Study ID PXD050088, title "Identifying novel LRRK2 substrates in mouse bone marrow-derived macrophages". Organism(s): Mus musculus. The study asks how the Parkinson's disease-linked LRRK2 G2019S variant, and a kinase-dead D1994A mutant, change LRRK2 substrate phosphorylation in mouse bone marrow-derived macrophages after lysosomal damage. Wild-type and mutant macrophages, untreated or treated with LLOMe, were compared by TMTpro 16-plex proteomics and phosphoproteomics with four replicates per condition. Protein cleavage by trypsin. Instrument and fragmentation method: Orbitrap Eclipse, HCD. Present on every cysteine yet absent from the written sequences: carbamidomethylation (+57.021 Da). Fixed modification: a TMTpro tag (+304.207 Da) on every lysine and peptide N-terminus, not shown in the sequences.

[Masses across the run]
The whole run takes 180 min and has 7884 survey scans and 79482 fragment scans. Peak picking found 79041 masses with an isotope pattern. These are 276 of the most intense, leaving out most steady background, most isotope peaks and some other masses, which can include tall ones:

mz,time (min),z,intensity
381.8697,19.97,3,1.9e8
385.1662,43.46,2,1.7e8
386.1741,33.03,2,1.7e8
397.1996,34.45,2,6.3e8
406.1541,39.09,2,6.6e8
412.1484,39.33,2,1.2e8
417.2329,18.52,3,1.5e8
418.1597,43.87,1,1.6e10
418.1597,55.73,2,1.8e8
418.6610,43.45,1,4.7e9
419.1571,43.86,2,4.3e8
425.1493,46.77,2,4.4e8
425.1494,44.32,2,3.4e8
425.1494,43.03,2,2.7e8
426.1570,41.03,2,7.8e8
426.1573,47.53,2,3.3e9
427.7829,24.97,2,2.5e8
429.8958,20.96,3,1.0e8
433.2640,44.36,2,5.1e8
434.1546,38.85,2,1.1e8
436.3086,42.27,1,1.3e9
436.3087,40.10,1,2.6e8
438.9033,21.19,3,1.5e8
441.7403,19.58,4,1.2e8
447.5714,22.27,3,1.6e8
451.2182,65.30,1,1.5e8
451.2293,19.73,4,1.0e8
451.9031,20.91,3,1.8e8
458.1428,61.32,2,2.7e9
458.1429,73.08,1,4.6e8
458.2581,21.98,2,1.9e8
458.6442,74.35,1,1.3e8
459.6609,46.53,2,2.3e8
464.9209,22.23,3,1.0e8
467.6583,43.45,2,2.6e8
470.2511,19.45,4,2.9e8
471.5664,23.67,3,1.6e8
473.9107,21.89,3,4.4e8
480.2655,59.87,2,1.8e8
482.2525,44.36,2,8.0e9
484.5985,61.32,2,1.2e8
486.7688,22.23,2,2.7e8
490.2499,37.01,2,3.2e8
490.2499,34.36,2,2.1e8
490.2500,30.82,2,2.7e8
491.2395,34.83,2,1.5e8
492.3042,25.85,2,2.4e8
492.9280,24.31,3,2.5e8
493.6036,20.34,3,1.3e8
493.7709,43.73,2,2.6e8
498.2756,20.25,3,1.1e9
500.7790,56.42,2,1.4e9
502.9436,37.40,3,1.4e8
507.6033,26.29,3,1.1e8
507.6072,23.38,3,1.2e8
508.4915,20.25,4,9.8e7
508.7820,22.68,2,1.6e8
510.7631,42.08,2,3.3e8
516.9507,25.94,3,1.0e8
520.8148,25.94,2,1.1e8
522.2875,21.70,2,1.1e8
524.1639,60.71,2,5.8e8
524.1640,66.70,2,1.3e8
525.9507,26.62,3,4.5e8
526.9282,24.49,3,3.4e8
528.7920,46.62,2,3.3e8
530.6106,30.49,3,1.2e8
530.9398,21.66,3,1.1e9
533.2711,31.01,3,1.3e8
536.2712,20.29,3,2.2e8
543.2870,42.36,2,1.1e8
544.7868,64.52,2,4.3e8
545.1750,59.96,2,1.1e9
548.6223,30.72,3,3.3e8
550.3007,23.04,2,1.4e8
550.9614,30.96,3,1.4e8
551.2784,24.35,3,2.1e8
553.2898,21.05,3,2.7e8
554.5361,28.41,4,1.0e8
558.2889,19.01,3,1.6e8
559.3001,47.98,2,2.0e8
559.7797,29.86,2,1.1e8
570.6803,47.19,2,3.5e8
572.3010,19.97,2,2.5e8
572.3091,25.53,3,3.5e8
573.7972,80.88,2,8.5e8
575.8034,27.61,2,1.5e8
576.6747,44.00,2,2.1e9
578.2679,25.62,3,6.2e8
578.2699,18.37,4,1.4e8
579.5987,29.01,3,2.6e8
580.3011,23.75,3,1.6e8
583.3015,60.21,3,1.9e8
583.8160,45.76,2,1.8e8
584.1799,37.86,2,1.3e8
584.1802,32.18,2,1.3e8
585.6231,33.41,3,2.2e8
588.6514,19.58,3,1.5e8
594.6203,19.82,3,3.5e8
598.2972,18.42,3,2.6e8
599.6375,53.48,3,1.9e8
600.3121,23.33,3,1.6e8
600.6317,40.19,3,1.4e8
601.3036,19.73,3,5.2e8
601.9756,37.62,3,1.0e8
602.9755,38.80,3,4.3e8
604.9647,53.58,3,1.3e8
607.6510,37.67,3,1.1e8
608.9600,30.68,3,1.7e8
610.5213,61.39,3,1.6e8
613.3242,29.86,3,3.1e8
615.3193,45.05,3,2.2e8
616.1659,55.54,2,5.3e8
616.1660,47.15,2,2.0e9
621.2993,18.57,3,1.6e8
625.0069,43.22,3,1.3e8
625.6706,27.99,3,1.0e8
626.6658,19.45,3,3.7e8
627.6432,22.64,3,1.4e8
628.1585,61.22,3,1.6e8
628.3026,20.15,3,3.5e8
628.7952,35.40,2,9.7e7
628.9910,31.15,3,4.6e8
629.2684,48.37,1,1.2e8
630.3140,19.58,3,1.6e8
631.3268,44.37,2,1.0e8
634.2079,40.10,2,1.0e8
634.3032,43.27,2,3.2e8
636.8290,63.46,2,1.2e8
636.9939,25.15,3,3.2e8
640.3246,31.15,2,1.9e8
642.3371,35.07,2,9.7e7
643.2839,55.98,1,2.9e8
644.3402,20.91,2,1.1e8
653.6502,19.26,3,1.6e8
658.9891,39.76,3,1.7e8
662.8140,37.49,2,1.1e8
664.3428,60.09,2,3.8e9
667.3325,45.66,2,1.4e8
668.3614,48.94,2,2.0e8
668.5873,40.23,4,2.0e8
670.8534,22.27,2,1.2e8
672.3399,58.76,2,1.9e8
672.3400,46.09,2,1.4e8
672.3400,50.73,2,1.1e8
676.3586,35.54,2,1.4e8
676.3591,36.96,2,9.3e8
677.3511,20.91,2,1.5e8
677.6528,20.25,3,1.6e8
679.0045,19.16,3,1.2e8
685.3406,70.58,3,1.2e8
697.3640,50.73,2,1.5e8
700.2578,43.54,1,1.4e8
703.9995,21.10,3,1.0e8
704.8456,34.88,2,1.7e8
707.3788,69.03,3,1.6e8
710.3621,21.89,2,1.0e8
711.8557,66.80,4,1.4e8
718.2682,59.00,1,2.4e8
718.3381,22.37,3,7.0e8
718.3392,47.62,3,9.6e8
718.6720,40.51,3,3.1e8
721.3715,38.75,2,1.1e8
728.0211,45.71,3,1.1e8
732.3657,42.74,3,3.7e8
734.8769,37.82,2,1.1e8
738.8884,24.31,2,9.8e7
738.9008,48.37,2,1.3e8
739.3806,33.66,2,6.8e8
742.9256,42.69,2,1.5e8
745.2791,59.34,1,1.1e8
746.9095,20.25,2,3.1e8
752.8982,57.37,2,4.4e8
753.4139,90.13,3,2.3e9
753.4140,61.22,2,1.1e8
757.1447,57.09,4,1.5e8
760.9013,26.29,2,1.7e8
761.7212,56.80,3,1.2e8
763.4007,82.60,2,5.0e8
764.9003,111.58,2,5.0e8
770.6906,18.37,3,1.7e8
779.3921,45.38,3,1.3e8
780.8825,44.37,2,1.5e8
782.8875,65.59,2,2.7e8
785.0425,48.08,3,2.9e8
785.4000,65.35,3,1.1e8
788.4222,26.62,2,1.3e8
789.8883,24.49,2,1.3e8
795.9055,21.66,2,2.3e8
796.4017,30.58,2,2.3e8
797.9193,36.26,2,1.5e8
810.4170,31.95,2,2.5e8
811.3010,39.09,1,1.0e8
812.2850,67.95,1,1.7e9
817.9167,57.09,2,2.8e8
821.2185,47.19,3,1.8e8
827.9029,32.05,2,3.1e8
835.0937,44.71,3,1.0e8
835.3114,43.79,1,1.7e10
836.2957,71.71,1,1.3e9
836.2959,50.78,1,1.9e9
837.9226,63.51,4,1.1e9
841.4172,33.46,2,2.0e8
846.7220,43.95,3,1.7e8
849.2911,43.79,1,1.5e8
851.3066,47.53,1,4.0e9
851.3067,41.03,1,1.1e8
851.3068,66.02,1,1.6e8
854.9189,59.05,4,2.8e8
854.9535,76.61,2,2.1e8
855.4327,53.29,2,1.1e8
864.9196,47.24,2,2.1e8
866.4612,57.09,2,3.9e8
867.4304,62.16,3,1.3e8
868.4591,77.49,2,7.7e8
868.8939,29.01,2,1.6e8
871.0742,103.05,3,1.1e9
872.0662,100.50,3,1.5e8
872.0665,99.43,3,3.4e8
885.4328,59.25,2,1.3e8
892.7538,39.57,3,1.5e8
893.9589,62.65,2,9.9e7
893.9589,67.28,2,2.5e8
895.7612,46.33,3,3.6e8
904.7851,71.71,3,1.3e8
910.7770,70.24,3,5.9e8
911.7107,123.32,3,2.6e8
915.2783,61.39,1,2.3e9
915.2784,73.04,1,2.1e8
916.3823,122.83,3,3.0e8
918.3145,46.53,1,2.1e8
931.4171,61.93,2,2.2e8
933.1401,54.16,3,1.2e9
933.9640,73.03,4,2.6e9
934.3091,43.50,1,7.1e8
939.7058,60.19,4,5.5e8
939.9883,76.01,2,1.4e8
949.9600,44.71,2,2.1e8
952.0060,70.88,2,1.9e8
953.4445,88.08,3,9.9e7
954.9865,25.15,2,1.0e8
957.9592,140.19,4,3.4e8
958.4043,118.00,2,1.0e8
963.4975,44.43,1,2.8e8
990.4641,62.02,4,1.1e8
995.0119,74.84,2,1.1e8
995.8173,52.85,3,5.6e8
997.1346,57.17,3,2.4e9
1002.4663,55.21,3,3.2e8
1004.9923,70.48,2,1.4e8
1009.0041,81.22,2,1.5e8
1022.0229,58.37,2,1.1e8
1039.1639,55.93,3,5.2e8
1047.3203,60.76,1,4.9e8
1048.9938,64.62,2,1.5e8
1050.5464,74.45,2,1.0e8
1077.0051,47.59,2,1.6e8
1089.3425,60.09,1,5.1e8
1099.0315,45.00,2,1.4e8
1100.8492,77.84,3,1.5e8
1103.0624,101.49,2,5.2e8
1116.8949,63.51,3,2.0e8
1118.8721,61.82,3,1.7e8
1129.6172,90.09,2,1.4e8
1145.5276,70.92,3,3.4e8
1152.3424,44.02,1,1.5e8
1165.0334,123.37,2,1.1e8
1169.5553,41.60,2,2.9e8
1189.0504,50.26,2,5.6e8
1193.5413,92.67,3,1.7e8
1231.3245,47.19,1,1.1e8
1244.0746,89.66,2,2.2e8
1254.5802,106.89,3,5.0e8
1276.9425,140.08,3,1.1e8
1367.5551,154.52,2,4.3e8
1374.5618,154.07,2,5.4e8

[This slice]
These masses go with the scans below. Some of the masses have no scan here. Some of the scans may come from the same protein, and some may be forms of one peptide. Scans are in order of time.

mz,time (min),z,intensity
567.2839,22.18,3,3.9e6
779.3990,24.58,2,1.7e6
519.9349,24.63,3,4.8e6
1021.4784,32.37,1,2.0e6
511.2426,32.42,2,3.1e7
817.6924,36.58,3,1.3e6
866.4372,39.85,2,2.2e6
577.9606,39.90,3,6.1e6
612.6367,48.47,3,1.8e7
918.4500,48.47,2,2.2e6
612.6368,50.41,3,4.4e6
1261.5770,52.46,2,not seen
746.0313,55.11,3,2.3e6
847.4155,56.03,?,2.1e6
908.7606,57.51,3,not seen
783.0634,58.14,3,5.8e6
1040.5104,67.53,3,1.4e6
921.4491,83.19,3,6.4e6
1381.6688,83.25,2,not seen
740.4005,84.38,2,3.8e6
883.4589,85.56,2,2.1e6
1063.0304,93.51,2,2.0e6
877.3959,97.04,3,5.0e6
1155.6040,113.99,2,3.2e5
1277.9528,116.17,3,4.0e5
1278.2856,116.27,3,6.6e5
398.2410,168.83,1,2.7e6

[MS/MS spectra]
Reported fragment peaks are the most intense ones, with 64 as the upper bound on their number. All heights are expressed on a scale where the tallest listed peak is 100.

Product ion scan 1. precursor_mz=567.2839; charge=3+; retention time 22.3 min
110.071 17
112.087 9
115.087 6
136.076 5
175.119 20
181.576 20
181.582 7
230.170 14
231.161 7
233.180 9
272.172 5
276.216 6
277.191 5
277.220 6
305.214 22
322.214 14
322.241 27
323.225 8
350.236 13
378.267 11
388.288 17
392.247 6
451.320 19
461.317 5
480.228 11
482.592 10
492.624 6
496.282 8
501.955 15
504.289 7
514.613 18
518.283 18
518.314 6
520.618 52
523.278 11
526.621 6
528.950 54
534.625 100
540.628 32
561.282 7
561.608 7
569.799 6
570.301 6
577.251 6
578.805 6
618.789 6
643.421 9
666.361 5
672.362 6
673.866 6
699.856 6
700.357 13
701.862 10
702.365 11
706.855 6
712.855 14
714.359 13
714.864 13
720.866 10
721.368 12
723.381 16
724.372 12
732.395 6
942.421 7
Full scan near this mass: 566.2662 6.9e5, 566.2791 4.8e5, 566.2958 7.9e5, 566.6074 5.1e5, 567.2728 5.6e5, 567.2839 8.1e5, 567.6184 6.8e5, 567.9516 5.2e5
Rank 1: RLS[Phospho]PERQNCR
Probability correct: 90%
Other possibilities: none in contention
Protein: Kinesin family member 13B (Kif13b, A0A286YCV9)
Fragment annotation:
175.12	y(1)
577.25	y(4)
480.23	y(7)²⁺
461.32	b(1)
231.16	b(1)²⁺
942.42	y(7)-NH3
643.42	b(3)-H3PO4
723.38	b(3)-H2O
724.37	b(3)-NH3
322.21	b(3)-H3PO4²⁺
534.63	precursor-H3PO4³⁺
561.28	precursor-H2O³⁺
561.61	precursor-NH3³⁺
112.09	imm. R-NH3
305.21	tag ion

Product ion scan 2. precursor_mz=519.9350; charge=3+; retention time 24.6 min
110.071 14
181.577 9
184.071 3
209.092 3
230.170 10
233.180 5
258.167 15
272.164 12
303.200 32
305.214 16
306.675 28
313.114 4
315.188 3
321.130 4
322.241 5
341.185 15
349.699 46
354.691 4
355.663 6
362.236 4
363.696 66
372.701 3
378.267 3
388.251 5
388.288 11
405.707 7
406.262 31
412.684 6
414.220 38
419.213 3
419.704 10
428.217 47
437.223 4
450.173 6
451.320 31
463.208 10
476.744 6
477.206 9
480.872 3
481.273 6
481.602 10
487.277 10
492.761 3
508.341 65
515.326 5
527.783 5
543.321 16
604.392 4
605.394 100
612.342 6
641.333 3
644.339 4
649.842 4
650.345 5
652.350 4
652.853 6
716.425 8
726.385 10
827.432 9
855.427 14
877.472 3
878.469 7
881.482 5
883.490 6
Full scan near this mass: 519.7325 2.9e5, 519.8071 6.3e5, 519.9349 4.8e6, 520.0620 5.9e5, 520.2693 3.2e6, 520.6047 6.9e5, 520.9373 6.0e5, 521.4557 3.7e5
Rank 1: THS[Phospho]NEPGK
Probability correct: 99%
Other possibilities: none in contention
Protein: E3 ubiquitin-protein ligase makorin-2 (Mkrn2, Q9ERV1)
Fragment annotation:
451.32	y(1)
508.34	y(2)
605.39	y(3)
303.20	y(3)²⁺
406.26	b(1)
543.32	b(2)
272.16	b(2)²⁺
355.66	b(3)²⁺
412.68	b(4)²⁺
477.21	b(5)²⁺
716.43	y(4)-H2O
527.78	y(7)-H3PO4²⁺
612.34	b(3)-H3PO4
306.68	b(3)-H3PO4²⁺
726.39	b(4)-H3PO4
363.70	b(4)-H3PO4²⁺
855.43	b(5)-H3PO4
428.22	b(5)-H3PO4²⁺
476.74	b(6)-H3PO4²⁺
378.27	a(1)
515.33	a(2)
487.28	precursor-H3PO4³⁺
110.07	imm. H
305.21	tag ion

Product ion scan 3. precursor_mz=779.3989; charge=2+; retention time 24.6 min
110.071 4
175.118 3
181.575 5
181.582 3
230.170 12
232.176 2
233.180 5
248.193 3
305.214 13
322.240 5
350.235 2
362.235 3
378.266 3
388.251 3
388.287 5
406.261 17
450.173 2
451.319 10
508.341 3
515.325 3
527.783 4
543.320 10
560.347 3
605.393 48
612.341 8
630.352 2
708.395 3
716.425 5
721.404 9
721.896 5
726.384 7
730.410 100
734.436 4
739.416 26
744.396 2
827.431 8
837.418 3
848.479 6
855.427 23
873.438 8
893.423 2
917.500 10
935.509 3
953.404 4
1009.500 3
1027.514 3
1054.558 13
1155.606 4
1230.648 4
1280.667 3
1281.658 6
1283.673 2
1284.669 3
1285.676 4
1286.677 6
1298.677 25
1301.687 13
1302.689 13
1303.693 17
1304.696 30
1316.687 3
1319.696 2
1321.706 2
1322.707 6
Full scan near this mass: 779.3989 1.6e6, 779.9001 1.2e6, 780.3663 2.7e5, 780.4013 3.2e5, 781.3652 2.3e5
Same neutral mass as scan 2, at another charge and at about the same time. The peaks in common include scan 2's b(1), b(2), y(1), y(2) and y(3).
Rank 1: THS[Phospho]NEPGK
Probability correct: 99%
Other possibilities: none in contention
Protein: E3 ubiquitin-protein ligase makorin-2 (Mkrn2, Q9ERV1)
Fragment annotation:
451.32	y(1)
508.34	y(2)
605.39	y(3)
734.44	y(4)
848.48	y(5)
406.26	b(1)
543.32	b(2)
953.40	b(5)
716.43	y(4)-H2O
917.50	y(6)-H3PO4
1054.56	y(7)-H3PO4
527.78	y(7)-H3PO4²⁺
612.34	b(3)-H3PO4
726.38	b(4)-H3PO4
855.43	b(5)-H3PO4
1009.50	b(7)-H3PO4
378.27	a(1)
515.33	a(2)
730.41	precursor-H3PO4²⁺
110.07	imm. H
305.21	tag ion

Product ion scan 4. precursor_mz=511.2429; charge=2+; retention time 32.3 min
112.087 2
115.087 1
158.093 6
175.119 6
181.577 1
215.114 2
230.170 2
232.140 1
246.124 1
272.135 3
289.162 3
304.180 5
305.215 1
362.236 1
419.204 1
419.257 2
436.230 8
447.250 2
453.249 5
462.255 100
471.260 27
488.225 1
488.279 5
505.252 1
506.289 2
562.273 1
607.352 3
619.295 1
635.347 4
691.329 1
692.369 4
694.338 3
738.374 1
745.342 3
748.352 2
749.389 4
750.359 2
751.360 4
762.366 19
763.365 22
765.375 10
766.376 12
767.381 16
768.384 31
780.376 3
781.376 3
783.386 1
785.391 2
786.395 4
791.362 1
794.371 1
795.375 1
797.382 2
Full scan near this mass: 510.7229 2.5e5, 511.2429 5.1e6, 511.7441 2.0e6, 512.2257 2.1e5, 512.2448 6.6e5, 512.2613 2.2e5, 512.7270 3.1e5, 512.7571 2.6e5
Rank 1: GGS[Phospho]FGGR
Probability correct: 99%
Other possibilities: none in contention
Protein: Heterogeneous nuclear ribonucleoprotein A3 (Hnrnpa3, Q8BG05)
Fragment annotation:
175.12	y(1)
232.14	y(2)
289.16	y(3)
436.23	y(4)
362.24	b(1)
419.26	b(2)
158.09	y(1)-NH3
215.11	y(2)-NH3
272.14	y(3)-NH3
419.20	y(4)-NH3
505.25	y(5)-H3PO4
562.27	y(6)-H3PO4
488.28	b(3)-H3PO4
635.35	b(4)-H3PO4
692.37	b(5)-H3PO4
749.39	b(6)-H3PO4
462.26	precursor-H3PO4²⁺
112.09	imm. R-NH3
305.22	tag ion

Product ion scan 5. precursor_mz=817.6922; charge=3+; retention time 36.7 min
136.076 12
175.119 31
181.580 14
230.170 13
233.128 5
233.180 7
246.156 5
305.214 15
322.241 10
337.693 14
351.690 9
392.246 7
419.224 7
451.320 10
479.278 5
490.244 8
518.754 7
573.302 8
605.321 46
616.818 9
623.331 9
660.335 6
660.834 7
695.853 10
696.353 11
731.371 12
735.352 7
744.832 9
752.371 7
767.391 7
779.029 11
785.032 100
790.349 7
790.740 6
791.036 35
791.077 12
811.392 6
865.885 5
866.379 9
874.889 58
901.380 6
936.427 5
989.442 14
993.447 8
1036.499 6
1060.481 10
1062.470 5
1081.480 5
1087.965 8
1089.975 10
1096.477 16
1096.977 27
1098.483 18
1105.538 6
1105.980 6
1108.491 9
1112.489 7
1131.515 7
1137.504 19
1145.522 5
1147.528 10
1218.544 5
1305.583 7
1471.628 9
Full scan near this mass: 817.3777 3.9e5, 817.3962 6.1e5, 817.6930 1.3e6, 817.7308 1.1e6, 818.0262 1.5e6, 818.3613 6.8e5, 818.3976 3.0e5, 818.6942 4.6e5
Rank 1: SSGS[Phospho]PYGGGYGSGGGSGGYGSRR
Probability correct: 90%
Other possibilities: none in contention
Protein: Heterogeneous nuclear ribonucleoprotein A3 (Hnrnpa3, Q8BG05)
Fragment annotation:
175.12	y(1)
744.83	y(17)²⁺
874.89	y(19)²⁺
392.25	b(1)
479.28	b(2)
735.35	y(7)-NH3
936.43	y(10)-NH3
993.45	y(11)-NH3
1137.50	y(13)-NH3
1471.63	y(17)-NH3
865.89	y(19)-H2O²⁺
866.38	y(19)-NH3²⁺
605.32	b(4)-H3PO4
1036.50	b(9)-H3PO4
785.03	precursor-H3PO4³⁺
136.08	imm. Y
305.21	tag ion

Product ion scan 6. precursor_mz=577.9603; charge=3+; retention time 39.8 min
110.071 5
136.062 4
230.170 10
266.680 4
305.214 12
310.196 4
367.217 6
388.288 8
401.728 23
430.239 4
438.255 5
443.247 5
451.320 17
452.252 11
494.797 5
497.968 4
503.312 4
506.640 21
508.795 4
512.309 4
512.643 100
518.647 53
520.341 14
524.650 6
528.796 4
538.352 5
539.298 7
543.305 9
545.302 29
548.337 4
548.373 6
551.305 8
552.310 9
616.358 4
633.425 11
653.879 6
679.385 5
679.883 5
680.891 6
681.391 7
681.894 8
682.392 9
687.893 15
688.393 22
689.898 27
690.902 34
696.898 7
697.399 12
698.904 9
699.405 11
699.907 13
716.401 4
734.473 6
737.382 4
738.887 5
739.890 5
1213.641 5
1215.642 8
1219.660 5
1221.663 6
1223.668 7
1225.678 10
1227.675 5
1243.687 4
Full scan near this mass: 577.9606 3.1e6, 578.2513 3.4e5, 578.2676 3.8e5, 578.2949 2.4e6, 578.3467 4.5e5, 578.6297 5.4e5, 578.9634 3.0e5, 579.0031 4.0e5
Rank 1: ARSNS[Phospho]TLS[Phospho]K
Probability correct: 98%
Other possibilities: none in contention
Protein: Potassium voltage-gated channel subfamily A member 3 (Kcna3, P16390)
Fragment annotation:
451.32	y(1)
266.68	b(2)²⁺
310.20	b(3)²⁺
367.22	b(4)²⁺
520.34	y(2)-H3PO4
633.43	y(3)-H3PO4
734.47	y(4)-H3PO4
716.40	b(4)-NH3
401.73	b(5)-H3PO4²⁺
452.25	b(6)-H3PO4²⁺
508.80	b(7)-H3PO4²⁺
545.30	precursor-H3PO4³⁺
305.21	tag ion

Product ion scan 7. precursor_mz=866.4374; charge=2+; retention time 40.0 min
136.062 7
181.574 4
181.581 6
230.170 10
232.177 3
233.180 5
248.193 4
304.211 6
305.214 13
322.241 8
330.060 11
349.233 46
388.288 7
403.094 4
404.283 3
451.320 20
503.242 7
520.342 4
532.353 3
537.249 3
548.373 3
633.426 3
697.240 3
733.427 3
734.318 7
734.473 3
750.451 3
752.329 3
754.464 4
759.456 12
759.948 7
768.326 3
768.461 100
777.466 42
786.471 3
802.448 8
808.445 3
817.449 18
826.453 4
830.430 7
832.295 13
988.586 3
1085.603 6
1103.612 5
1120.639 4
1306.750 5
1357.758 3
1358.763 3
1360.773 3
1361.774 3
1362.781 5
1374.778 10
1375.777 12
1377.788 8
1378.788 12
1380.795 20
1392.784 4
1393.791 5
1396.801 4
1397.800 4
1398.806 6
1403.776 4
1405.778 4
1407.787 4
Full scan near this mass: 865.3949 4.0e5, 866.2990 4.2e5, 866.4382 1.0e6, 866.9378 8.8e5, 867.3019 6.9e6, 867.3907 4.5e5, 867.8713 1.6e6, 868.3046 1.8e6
Rank 1: ARSNS[Phospho]TLS[Phospho]K
Probability correct: 85%
Other possibilities: something unlisted (prob. 15%)
Protein: Potassium voltage-gated channel subfamily A member 3 (Kcna3, P16390)
Fragment annotation:
451.32	y(1)
532.35	b(2)
733.43	b(4)
520.34	y(2)-H3PO4
633.43	y(3)-H3PO4
734.47	y(4)-H3PO4
802.45	b(5)-H3PO4
817.45	precursor-H3PO4²⁺
305.21	tag ion

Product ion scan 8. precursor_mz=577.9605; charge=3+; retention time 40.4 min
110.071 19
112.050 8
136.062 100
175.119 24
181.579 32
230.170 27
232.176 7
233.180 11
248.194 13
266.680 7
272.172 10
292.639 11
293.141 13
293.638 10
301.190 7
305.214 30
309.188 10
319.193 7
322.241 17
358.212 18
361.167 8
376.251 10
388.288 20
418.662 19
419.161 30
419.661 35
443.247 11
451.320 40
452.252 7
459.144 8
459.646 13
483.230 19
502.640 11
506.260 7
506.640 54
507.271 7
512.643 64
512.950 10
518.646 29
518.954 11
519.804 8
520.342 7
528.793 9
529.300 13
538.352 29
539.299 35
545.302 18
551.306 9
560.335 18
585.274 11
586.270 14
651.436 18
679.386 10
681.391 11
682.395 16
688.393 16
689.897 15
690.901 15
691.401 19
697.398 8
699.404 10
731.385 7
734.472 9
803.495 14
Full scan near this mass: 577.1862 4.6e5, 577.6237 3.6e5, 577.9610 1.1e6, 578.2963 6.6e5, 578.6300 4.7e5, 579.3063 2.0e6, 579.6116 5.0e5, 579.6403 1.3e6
Rank 1: ARS[Phospho]NST[Phospho]LSK
Probability correct: 55%
Other possibilities: ARS[Phospho]NS[Phospho]TLSK (prob. 30%); something unlisted (prob. 15%)
Protein: Potassium voltage-gated channel subfamily A member 3 (Kcna3, P16390)
Fragment annotation, assuming the first:
451.32	y(1)
538.35	y(2)
651.44	y(3)
376.25	b(1)
266.68	b(2)²⁺
520.34	y(2)-H2O
734.47	y(4)-H3PO4
301.19	b(3)-H3PO4²⁺
358.21	b(4)-H3PO4²⁺
545.30	precursor-H3PO4³⁺
305.21	tag ion

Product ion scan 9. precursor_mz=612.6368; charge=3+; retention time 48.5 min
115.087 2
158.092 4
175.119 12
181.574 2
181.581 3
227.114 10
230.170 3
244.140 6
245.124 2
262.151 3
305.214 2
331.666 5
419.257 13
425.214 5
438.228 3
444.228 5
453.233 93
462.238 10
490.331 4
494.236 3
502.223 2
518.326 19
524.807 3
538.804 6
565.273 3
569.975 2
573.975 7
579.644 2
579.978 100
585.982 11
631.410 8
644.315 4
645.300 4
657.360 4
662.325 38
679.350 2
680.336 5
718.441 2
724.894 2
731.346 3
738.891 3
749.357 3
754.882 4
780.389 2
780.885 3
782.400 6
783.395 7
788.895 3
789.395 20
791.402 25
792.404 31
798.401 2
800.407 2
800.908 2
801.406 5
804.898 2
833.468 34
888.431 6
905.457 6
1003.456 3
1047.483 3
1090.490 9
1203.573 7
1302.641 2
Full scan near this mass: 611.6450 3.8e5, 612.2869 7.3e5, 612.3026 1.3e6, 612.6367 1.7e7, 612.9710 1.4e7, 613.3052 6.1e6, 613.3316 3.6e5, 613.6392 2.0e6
Rank 1: NVLSDSRPAS[Phospho]YSR
Probability correct: 99%
Other possibilities: none in contention
Protein: Coronin-1B (Coro1b, Q9WUM3)
Fragment annotation:
175.12	y(1)
262.15	y(2)
425.21	y(3)
502.22	y(8)²⁺
419.26	b(1)
518.33	b(2)
631.41	b(3)
718.44	b(4)
833.47	b(5)
538.80	b(7)²⁺
158.09	y(1)-NH3
244.14	y(2)-H2O
245.12	y(2)-NH3
494.24	y(4)-H3PO4
565.27	y(5)-H3PO4
662.33	y(6)-H3PO4
331.67	y(6)-H3PO4²⁺
905.46	y(8)-H3PO4
453.23	y(8)-H3PO4²⁺
657.36	b(10)-H3PO4²⁺
738.89	b(11)-H3PO4²⁺
490.33	a(2)
579.98	precursor-H3PO4³⁺
305.21	tag ion

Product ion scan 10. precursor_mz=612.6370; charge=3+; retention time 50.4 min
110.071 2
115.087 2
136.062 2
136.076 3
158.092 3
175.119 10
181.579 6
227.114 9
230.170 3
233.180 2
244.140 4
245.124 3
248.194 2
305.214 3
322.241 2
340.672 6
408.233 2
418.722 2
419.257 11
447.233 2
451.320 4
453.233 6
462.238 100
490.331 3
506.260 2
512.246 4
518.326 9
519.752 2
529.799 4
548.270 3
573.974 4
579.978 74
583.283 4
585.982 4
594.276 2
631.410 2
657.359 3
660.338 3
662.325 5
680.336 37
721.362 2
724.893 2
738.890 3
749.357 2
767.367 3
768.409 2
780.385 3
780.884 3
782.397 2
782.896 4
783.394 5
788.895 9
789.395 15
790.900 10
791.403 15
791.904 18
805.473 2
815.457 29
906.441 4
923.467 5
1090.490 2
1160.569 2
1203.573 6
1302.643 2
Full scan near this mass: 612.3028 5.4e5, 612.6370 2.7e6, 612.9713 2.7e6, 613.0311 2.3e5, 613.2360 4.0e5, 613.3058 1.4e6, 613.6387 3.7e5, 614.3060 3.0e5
Same precursor as scan 9, but 2 min later. A modification may sit on another residue here, which would move the fragments between the two sites. Shared peaks include that scan's b(1), b(2), b(3) and y(1).
Rank 1: NVLS[Phospho]DSRPASYSR
Probability correct: 99%
Other possibilities: none in contention
Protein: Coronin-1B (Coro1b, Q9WUM3)
Fragment annotation:
175.12	y(1)
512.25	y(4)
583.28	y(5)
680.34	y(6)
340.67	y(6)²⁺
418.72	y(7)²⁺
923.47	y(8)
462.24	y(8)²⁺
519.75	y(9)²⁺
419.26	b(1)
518.33	b(2)
631.41	b(3)
158.09	y(1)-NH3
244.14	y(2)-H2O
245.12	y(2)-NH3
662.33	y(6)-H2O
906.44	y(8)-NH3
453.23	y(8)-H2O²⁺
660.34	y(12)-H3PO4²⁺
815.46	b(5)-H3PO4
529.80	b(7)-H3PO4²⁺
657.36	b(10)-H3PO4²⁺
738.89	b(11)-H3PO4²⁺
490.33	a(2)
579.98	precursor-H3PO4³⁺
136.08	imm. Y
305.21	tag ion

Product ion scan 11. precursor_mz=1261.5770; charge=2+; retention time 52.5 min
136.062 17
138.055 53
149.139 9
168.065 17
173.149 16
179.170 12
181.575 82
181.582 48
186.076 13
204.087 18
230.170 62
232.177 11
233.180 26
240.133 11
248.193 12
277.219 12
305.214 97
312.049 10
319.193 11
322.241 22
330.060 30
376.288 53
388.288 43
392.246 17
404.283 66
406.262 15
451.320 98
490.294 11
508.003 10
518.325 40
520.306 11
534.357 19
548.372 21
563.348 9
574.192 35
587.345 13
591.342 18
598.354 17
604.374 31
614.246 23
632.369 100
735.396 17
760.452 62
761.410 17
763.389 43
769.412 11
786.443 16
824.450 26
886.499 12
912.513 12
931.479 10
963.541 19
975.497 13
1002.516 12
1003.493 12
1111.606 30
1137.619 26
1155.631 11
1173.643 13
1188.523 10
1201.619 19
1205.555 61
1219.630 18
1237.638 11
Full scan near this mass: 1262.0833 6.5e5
Rank 1: VNNPGGCSDPQTS[Phospho]PEM[Oxidation]K
Probability correct: 85%
Other possibilities: VNNPGGCSDPQT[Phospho]SPEM[Oxidation]K (prob. 10%)
Protein: E3 ubiquitin-protein ligase makorin-2 (Mkrn2, Q9ERV1)
Fragment annotation, assuming the first:
451.32	y(1)
598.35	y(2)
824.45	y(4)
404.28	b(1)
518.33	b(2)
632.37	b(3)
786.44	b(5)
1003.49	b(7)
1205.56	b(9)
534.36	y(2)-CH4SO
760.45	y(4)-CH4SO
1219.63	y(8)-H3PO4
769.41	b(5)-NH3
1188.52	b(9)-NH3
376.29	a(1)
604.37	a(3)
975.50	a(7)
574.19	int PGGCSD
305.21	tag ion

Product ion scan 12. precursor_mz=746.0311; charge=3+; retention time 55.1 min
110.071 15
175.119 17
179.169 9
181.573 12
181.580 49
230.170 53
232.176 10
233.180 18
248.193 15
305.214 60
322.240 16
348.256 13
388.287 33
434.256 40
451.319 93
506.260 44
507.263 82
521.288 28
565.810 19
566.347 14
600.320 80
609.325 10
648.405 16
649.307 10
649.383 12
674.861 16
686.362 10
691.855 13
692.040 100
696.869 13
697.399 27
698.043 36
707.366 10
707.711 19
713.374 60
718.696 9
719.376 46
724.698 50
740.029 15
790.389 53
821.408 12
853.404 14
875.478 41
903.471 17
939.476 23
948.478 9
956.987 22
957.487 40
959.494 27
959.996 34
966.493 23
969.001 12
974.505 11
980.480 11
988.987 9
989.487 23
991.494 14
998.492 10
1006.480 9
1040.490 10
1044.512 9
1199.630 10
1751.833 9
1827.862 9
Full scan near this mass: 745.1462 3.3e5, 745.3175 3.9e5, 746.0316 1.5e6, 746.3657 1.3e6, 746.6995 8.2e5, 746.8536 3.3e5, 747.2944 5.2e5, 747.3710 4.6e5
Rank 1: ESPGDLARS[Phospho]PEM[Oxidation]DK
Probability correct: 99%
Other possibilities: none in contention
Protein: Zinc finger ZZ-type and EF-hand domain-containing protein 1 (Zzef1, Q5SSH7)
Fragment annotation:
451.32	y(1)
566.35	y(2)
713.37	y(3)
939.48	y(5)
434.26	b(1)
521.29	b(2)
790.39	b(5)
903.47	b(6)
974.51	b(7)
565.81	b(8)²⁺
649.31	b(9)²⁺
649.38	y(3)-CH4SO
674.86	y(9)-H3PO4²⁺
1199.63	b(9)-H3PO4
875.48	a(6)
724.70	precursor-CH4SO³⁺
740.03	precursor-H2O³⁺
305.21	tag ion

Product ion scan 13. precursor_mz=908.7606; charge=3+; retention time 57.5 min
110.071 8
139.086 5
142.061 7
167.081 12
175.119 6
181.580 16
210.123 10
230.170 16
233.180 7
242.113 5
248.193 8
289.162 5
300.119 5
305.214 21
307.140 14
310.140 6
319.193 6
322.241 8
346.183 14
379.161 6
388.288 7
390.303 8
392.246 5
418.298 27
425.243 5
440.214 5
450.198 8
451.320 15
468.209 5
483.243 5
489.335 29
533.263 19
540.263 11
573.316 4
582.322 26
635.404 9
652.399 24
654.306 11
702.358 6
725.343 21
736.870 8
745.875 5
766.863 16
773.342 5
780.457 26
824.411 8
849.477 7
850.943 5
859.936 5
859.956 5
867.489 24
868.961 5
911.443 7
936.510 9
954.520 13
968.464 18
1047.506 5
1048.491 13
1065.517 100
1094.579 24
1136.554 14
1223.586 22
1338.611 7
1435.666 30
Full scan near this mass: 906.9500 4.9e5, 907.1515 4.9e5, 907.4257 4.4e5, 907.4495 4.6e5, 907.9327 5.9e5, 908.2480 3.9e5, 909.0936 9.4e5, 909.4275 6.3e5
Rank 1: IAYQSSAS[Phospho]PPDSAPGSVANGHGGGR
Probability correct: 98%
Other possibilities: none in contention
Protein: Ubiquitin-associated protein 2 (Ubap2, Q91VX2)
Fragment annotation:
175.12	y(1)
289.16	y(3)
346.18	y(4)
483.24	y(5)
540.26	y(6)
654.31	y(7)
725.34	y(8)
824.41	y(9)
911.44	y(10)
968.46	y(11)
1065.52	y(12)
533.26	y(12)²⁺
1136.55	y(13)
1223.59	y(14)
1338.61	y(15)
1435.67	y(16)
766.86	y(17)²⁺
418.30	b(1)
489.34	b(2)
652.40	b(3)
780.46	b(4)
867.49	b(5)
954.52	b(6)
1047.51	y(12)-H2O
1048.49	y(12)-NH3
849.48	b(5)-H2O
936.51	b(6)-H2O
1094.58	b(8)-H3PO4
390.30	a(1)
242.11	int PGS
300.12	int PDS
310.14	int PPD
379.16	int YQS
450.20	int AYQS
468.21	int PPDSA
110.07	imm. H
305.21	tag ion

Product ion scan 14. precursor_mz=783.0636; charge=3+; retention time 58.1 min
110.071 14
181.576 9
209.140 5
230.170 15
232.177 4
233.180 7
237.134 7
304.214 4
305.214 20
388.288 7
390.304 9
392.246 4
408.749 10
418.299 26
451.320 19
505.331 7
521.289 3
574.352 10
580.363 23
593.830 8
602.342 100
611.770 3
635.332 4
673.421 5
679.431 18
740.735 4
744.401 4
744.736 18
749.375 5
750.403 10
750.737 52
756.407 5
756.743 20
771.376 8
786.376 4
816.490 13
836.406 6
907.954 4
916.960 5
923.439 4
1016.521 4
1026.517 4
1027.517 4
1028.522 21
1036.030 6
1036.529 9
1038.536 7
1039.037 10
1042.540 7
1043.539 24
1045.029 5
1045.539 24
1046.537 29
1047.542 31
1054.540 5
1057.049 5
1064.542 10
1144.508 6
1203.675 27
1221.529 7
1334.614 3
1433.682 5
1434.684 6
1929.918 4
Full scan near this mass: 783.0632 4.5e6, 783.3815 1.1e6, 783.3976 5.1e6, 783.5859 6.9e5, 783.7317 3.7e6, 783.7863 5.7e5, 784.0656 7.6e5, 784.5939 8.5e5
Rank 1: LSS[Phospho]VEEDPGANQERK
Probability correct: 98%
Other possibilities: none in contention
Protein: 3-hydroxy-3-methylglutaryl-coenzyme A reductase (Hmgcr, Q01237)
Fragment annotation:
451.32	y(1)
304.21	y(2)²⁺
1203.68	y(8)
602.34	y(8)²⁺
418.30	b(1)
505.33	b(2)
1144.51	b(7)
593.83	y(8)-NH3²⁺
574.35	b(3)-H3PO4
673.42	b(4)-H3PO4
1046.54	b(7)-H3PO4
390.30	a(1)
750.40	precursor-H3PO4³⁺
305.21	tag ion
1047.54	b(7)-H3PO4 M+1

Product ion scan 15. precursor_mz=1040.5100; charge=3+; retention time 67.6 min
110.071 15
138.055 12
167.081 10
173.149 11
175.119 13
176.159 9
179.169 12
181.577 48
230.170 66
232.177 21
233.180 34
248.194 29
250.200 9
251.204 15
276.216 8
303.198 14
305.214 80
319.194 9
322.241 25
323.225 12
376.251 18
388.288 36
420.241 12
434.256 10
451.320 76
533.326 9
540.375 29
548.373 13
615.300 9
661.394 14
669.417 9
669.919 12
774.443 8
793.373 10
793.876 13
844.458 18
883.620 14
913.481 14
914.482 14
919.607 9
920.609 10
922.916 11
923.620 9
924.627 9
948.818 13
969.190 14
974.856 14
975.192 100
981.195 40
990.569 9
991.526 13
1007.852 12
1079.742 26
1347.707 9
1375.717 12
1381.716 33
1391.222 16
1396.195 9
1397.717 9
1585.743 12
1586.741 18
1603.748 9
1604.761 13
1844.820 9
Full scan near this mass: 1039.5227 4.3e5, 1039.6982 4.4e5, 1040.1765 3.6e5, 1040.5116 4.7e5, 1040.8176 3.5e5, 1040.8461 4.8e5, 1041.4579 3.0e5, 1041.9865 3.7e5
Rank 1: AERGGS[Phospho]S[Phospho]GEELEDEEPVKK via the M+1 peak
Probability correct: 90%
Other possibilities: none in contention
Protein: Hepatoma-derived growth factor-related protein 2 (Hdgfl2, Q3UMU9)
Fragment annotation:
451.32	y(1)
883.62	y(2)
1079.74	y(4)
540.38	y(4)²⁺
669.42	y(6)²⁺
376.25	b(1)
661.39	b(3)
844.46	b(6)-H3PO4
305.21	tag ion
669.92	y(6)²⁺ M+1

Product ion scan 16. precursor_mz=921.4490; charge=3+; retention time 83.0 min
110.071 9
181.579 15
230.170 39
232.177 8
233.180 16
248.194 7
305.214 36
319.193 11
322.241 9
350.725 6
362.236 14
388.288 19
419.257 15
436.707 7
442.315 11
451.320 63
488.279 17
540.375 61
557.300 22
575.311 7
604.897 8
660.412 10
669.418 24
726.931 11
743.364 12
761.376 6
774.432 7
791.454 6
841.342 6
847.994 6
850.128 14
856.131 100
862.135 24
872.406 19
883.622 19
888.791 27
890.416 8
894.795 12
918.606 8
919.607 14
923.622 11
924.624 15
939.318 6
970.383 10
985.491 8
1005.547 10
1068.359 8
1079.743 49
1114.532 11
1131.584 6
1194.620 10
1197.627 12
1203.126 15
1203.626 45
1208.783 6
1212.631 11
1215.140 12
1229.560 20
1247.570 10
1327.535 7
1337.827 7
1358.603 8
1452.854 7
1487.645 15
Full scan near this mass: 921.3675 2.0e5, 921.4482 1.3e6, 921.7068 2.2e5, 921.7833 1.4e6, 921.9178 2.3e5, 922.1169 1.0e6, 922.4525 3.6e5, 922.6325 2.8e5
Rank 1: GGS[Phospho]S[Phospho]GEELEDEEPVKK
Probability correct: 99%
Other possibilities: none in contention
Protein: Hepatoma-derived growth factor-related protein 2 (Hdgfl2, Q3UMU9)
Fragment annotation:
451.32	y(1)
883.62	y(2)
442.32	y(2)²⁺
1079.74	y(4)
540.38	y(4)²⁺
1208.78	y(5)
604.90	y(5)²⁺
1337.83	y(6)
669.42	y(6)²⁺
1452.85	y(7)
726.93	y(7)²⁺
791.45	y(8)²⁺
847.99	y(9)²⁺
1005.55	y(12)²⁺
362.24	b(1)
419.26	b(2)
939.32	b(6)
1068.36	b(7)
660.41	y(6)-H2O²⁺
488.28	b(3)-H3PO4
841.34	b(6)-H3PO4
970.38	b(7)-H3PO4
1327.54	b(10)-H3PO4
888.79	precursor-H3PO4³⁺
305.21	tag ion

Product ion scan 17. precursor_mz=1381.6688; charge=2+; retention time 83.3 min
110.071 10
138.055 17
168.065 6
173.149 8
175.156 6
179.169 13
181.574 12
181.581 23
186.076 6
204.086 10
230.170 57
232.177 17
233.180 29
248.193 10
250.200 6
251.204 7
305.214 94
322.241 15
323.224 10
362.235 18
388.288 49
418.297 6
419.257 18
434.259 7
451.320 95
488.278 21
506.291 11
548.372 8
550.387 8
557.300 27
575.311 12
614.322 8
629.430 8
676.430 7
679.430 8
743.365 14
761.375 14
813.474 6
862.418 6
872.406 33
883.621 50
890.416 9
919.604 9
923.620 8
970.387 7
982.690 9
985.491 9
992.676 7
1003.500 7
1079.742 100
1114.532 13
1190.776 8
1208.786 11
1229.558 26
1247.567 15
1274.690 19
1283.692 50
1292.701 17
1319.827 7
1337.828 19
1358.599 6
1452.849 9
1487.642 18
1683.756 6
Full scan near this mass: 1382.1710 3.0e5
The same neutral mass as scan 16, in a different charge state and at about the same time. Shared peaks include that scan's b(1), b(2), y(1), y(2), y(4), y(5), y(6) and y(7).
Rank 1: GGS[Phospho]S[Phospho]GEELEDEEPVKK
Probability correct: 99%
Other possibilities: none in contention
Protein: Hepatoma-derived growth factor-related protein 2 (Hdgfl2, Q3UMU9)
Fragment annotation:
451.32	y(1)
883.62	y(2)
982.69	y(3)
1079.74	y(4)
1208.79	y(5)
1337.83	y(6)
1452.85	y(7)
362.24	b(1)
419.26	b(2)
1190.78	y(5)-H2O
1319.83	y(6)-H2O
488.28	b(3)-H3PO4
970.39	b(7)-H3PO4
629.43	int PVK
305.21	tag ion

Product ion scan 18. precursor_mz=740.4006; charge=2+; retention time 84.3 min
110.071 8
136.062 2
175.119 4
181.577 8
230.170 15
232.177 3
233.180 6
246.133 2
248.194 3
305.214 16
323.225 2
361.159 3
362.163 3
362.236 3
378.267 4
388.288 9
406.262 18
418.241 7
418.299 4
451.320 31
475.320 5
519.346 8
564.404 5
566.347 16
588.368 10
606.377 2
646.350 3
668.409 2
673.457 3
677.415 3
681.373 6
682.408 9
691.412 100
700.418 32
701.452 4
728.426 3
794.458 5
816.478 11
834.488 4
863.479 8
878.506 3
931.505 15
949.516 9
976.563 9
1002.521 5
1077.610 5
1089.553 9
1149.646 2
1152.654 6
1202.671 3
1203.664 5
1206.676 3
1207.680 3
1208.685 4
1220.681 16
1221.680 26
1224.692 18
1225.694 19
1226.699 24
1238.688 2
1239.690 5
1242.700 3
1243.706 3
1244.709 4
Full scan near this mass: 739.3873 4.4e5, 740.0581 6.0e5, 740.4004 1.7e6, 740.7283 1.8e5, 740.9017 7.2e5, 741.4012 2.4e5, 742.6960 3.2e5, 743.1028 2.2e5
Rank 1: TLS[Phospho]LDDK
Probability correct: 99%
Other possibilities: none in contention
Protein: Phosphatidylinositol polyphosphate 5-phosphatase type IV (Inpp5e, Q9JII1)
Fragment annotation:
451.32	y(1)
566.35	y(2)
681.37	y(3)
794.46	y(4)
406.26	b(1)
519.35	b(2)
863.48	y(5)-H3PO4
976.56	y(6)-H3PO4
588.37	b(3)-H3PO4
701.45	b(4)-H3PO4
816.48	b(5)-H3PO4
931.51	b(6)-H3PO4
378.27	a(1)
691.41	precursor-H3PO4²⁺
305.21	tag ion

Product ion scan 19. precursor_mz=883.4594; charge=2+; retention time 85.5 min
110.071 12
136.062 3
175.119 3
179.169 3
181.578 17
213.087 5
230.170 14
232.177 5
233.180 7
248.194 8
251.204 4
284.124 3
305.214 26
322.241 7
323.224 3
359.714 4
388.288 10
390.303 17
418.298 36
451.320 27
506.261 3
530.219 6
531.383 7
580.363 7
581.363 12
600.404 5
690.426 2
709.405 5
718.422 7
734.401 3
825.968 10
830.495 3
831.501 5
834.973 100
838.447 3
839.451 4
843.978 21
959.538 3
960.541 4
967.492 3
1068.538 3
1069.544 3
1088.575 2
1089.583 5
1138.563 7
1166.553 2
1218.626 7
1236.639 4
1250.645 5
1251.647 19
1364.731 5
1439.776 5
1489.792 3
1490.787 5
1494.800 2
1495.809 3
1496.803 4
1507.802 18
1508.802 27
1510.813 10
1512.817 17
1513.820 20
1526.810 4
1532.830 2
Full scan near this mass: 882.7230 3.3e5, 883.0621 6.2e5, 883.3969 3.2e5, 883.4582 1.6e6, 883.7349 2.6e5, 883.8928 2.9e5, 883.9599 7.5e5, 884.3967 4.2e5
Rank 1: ILS[Phospho]TEEEEK
Probability correct: 98%
Other possibilities: none in contention
Protein: tRNA N(3)-cytidine methyltransferase METTL6 (Mettl6, Q8BVH9)
Fragment annotation:
451.32	y(1)
580.36	y(2)
709.41	y(3)
838.45	y(4)
967.49	y(5)
1068.54	y(6)
418.30	b(1)
531.38	b(2)
1250.65	y(8)-H3PO4
600.40	b(3)-H3PO4
830.50	b(5)-H3PO4
959.54	b(6)-H3PO4
1088.58	b(7)-H3PO4
390.30	a(1)
305.21	tag ion
1069.54	y(6) M+1

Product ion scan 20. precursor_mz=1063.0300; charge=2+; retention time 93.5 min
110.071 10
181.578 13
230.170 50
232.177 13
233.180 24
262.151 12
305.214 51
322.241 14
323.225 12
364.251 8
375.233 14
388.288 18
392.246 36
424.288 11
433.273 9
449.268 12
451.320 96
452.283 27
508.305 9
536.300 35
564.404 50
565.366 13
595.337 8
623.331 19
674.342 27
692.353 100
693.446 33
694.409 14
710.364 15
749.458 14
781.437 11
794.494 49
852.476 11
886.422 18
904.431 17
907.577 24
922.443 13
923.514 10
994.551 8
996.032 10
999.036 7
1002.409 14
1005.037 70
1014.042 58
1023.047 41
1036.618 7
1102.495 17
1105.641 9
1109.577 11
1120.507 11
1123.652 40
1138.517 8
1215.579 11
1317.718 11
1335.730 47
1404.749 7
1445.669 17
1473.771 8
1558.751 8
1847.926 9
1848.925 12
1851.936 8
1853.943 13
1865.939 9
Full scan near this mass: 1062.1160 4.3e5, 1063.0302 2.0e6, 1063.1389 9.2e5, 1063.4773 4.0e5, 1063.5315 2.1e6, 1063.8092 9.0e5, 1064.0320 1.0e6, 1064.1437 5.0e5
Rank 1: SGSSS[Phospho]PDSEITELK
Probability correct: 98%
Other possibilities: none in contention
Protein: CTP synthase 1 (Ctps1, P70698)
Fragment annotation:
451.32	y(1)
564.40	y(2)
693.45	y(3)
794.49	y(4)
907.58	y(5)
1036.62	y(6)
1123.65	y(7)
1335.73	y(9)
392.25	b(1)
449.27	b(2)
536.30	b(3)
623.33	b(4)
1002.41	b(7)
1105.64	y(7)-H2O
1317.72	y(9)-H2O
1404.75	y(10)-H3PO4
692.35	b(5)-H3PO4
904.43	b(7)-H3PO4
1120.51	b(9)-H3PO4
364.25	a(1)
508.31	a(3)
595.34	a(4)
1014.04	precursor-H3PO4²⁺
305.21	tag ion

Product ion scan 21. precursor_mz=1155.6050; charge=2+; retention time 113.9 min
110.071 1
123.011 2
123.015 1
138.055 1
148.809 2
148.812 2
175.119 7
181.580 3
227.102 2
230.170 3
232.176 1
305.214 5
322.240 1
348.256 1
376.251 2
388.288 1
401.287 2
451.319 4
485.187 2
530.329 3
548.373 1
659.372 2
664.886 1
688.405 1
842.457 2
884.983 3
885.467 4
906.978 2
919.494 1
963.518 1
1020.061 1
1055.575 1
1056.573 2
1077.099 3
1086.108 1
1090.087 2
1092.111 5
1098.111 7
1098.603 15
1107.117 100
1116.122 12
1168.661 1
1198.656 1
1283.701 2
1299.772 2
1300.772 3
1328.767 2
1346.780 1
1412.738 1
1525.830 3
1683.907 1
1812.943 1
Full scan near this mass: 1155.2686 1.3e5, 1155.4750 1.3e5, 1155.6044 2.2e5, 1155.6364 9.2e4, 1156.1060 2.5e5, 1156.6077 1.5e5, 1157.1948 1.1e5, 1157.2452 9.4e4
Rank 1: AS[Phospho]SRLENLGIPEEELLR
Probability correct: 45%
Other possibilities: ASS[Phospho]RLENLGIPEEELLR (prob. 45%)
Protein: Protein Dr1 (Dr1, Q91WV0)
Fragment annotation, assuming the first:
175.12	y(1)
401.29	y(3)
530.33	y(4)
659.37	y(5)
885.47	y(7)
1055.58	y(9)
1168.66	y(10)
376.25	b(1)
688.41	b(4)-H3PO4
348.26	a(1)
305.21	tag ion

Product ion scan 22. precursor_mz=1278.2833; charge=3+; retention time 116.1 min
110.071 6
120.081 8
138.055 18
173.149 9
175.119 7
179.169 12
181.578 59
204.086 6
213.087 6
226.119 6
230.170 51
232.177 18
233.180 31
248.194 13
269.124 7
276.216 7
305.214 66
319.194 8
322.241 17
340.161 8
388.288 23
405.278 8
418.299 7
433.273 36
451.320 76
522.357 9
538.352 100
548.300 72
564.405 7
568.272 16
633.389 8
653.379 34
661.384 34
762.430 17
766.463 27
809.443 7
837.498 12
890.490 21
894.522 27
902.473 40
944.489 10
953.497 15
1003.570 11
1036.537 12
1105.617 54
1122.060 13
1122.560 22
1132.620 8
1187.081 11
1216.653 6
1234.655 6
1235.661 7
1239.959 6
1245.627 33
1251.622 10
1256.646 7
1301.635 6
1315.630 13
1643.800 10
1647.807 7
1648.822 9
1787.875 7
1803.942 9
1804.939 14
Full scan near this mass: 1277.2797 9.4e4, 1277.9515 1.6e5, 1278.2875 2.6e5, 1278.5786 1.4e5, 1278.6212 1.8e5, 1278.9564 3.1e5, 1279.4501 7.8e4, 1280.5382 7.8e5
Rank 1: QDITQLEESIRADT[Phospho]PSGDEQEPNGALDSK via the M+1 peak
Probability correct: 75%
Other possibilities: QDITQLEESIRADTPS[Phospho]GDEQEPNGALDSK via the M+1 peak (prob. 25%)
Protein: SRSF protein kinase 1 (Srpk1, O70551)
Fragment annotation, assuming the first:
451.32	y(1)
538.35	y(2)
653.38	y(3)
766.46	y(4)
837.50	y(5)
894.52	y(6)
1105.62	y(8)
1234.66	y(9)
433.27	b(1)
548.30	b(2)
661.38	b(3)
762.43	b(4)
890.49	b(5)
1003.57	b(6)
1132.62	b(7)
809.44	b(11)²⁺
1803.94	b(13)
902.47	b(13)²⁺
1216.65	y(9)-H2O
1301.64	y(22)-H3PO4²⁺
1122.06	b(18)-H3PO4²⁺
405.28	a(1)
633.39	a(3)
269.12	int PNG
340.16	int PNGA
568.27	int PNGALD
305.21	tag ion
1122.56	b(18)-H3PO4²⁺ M+1
1235.66	y(9) M+1
1804.94	b(13) M+1

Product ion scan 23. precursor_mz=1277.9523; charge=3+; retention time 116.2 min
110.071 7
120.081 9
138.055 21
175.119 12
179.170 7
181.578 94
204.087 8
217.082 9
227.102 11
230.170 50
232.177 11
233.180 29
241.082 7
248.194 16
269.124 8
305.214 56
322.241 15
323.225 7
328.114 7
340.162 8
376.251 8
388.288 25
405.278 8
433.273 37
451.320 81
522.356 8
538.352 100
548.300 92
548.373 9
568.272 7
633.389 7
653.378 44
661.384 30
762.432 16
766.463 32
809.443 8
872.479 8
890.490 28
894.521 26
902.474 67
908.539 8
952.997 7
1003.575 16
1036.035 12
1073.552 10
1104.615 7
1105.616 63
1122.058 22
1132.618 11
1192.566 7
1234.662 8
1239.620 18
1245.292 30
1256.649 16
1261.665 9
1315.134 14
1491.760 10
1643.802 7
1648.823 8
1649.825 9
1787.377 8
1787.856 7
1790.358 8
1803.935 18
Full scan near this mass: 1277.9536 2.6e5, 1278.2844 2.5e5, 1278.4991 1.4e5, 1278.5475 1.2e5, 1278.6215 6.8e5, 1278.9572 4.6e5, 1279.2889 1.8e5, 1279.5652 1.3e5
Rank 1: QDITQLEESIRADTPS[Phospho]GDEQEPNGALDSK
Probability correct: 85%
Other possibilities: QDITQLEESIRADT[Phospho]PSGDEQEPNGALDSK (prob. 15%)
Protein: SRSF protein kinase 1 (Srpk1, O70551)
Fragment annotation, assuming the first:
451.32	y(1)
538.35	y(2)
653.38	y(3)
766.46	y(4)
894.52	y(6)
1105.62	y(8)
1234.66	y(9)
1491.76	y(11)
433.27	b(1)
548.30	b(2)
661.38	b(3)
762.43	b(4)
890.49	b(5)
1003.58	b(6)
1132.62	b(7)
1261.67	b(8)
809.44	b(11)²⁺
1803.94	b(13)
902.47	b(13)²⁺
953.00	b(14)²⁺
872.48	b(5)-H2O
1036.04	b(16)-H3PO4²⁺
1122.06	b(18)-H3PO4²⁺
1315.13	b(21)-H3PO4²⁺
405.28	a(1)
633.39	a(3)
1104.62	a(7)
1245.29	precursor-H3PO4³⁺
217.08	int ES
227.10	int EP
269.12	int PNG
340.16	int PNGA
568.27	int PNGALD
305.21	tag ion

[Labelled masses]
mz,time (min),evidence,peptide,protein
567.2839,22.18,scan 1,RLS[Phospho]PERQNCR,Kif13b
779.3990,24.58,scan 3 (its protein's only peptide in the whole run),THS[Phospho]NEPGK,Mkrn2 (rests on one peptide)
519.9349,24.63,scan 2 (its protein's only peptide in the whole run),THS[Phospho]NEPGK,Mkrn2 (rests on one peptide)
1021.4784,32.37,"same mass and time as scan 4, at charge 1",GGS[Phospho]FGGR,Hnrnpa3
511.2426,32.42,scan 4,GGS[Phospho]FGGR,Hnrnpa3
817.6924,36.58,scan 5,SSGS[Phospho]PYGGGYGSGGGSGGYGSRR,Hnrnpa3
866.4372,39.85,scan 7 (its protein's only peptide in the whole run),ARSNS[Phospho]TLS[Phospho]K,Kcna3 (rests on one peptide)
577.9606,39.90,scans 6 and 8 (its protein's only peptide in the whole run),ARSNS[Phospho]TLS[Phospho]K,Kcna3 (rests on one peptide)
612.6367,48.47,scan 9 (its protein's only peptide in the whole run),NVLSDSRPAS[Phospho]YSR,Coro1b (rests on one peptide)
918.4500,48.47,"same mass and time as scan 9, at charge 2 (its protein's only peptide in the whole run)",NVLSDSRPAS[Phospho]YSR,Coro1b (rests on one peptide)
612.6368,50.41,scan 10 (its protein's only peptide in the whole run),NVLS[Phospho]DSRPASYSR,Coro1b (rests on one peptide)
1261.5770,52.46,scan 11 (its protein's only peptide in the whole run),VNNPGGCSDPQTS[Phospho]PEM[Oxidation]K (site uncertain),Mkrn2 (rests on one peptide)
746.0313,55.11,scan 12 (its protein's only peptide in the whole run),ESPGDLARS[Phospho]PEM[Oxidation]DK,Zzef1 (rests on one peptide)
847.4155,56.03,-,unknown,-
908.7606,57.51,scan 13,IAYQSSAS[Phospho]PPDSAPGSVANGHGGGR,Ubap2
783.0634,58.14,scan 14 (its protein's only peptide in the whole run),LSS[Phospho]VEEDPGANQERK,Hmgcr (rests on one peptide)
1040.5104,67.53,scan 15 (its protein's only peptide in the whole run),AERGGS[Phospho]S[Phospho]GEELEDEEPVKK via the M+1 peak,Hdgfl2 (rests on one peptide)
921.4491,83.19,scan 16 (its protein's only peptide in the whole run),GGS[Phospho]S[Phospho]GEELEDEEPVKK,Hdgfl2 (rests on one peptide)
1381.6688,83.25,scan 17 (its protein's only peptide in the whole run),GGS[Phospho]S[Phospho]GEELEDEEPVKK,Hdgfl2 (rests on one peptide)
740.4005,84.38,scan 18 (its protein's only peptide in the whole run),TLS[Phospho]LDDK,Inpp5e (rests on one peptide)
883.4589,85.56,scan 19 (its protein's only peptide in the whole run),ILS[Phospho]TEEEEK,Mettl6 (rests on one peptide)
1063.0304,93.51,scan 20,SGSSS[Phospho]PDSEITELK,Ctps1
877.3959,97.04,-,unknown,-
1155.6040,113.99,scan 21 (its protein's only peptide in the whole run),AS[Phospho]SRLENLGIPEEELLR (site uncertain),Dr1 (rests on one peptide)
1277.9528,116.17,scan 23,QDITQLEESIRADTPS[Phospho]GDEQEPNGALDSK (site uncertain),Srpk1
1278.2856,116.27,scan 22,QDITQLEESIRADT[Phospho]PSGDEQEPNGALDSK via the M+1 peak (site uncertain),Srpk1
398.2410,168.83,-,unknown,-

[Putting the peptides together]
- Scans 2, 3 and 11: 2 peptides of E3 ubiquitin-protein ligase makorin-2 (Mkrn2, Q9ERV1). These scans cover residues 94-101 and 127-143 of its 416 residues.
- Scans 4 and 5: 2 peptides of Heterogeneous nuclear ribonucleoprotein A3 (Hnrnpa3, Q8BG05). These scans cover residues 349-378 of its 379 residues.
- Scans 15, 16 and 17: 2 peptides of Hepatoma-derived growth factor-related protein 2 (Hdgfl2, Q3UMU9). These scans cover residues 361-379 of its 669 residues.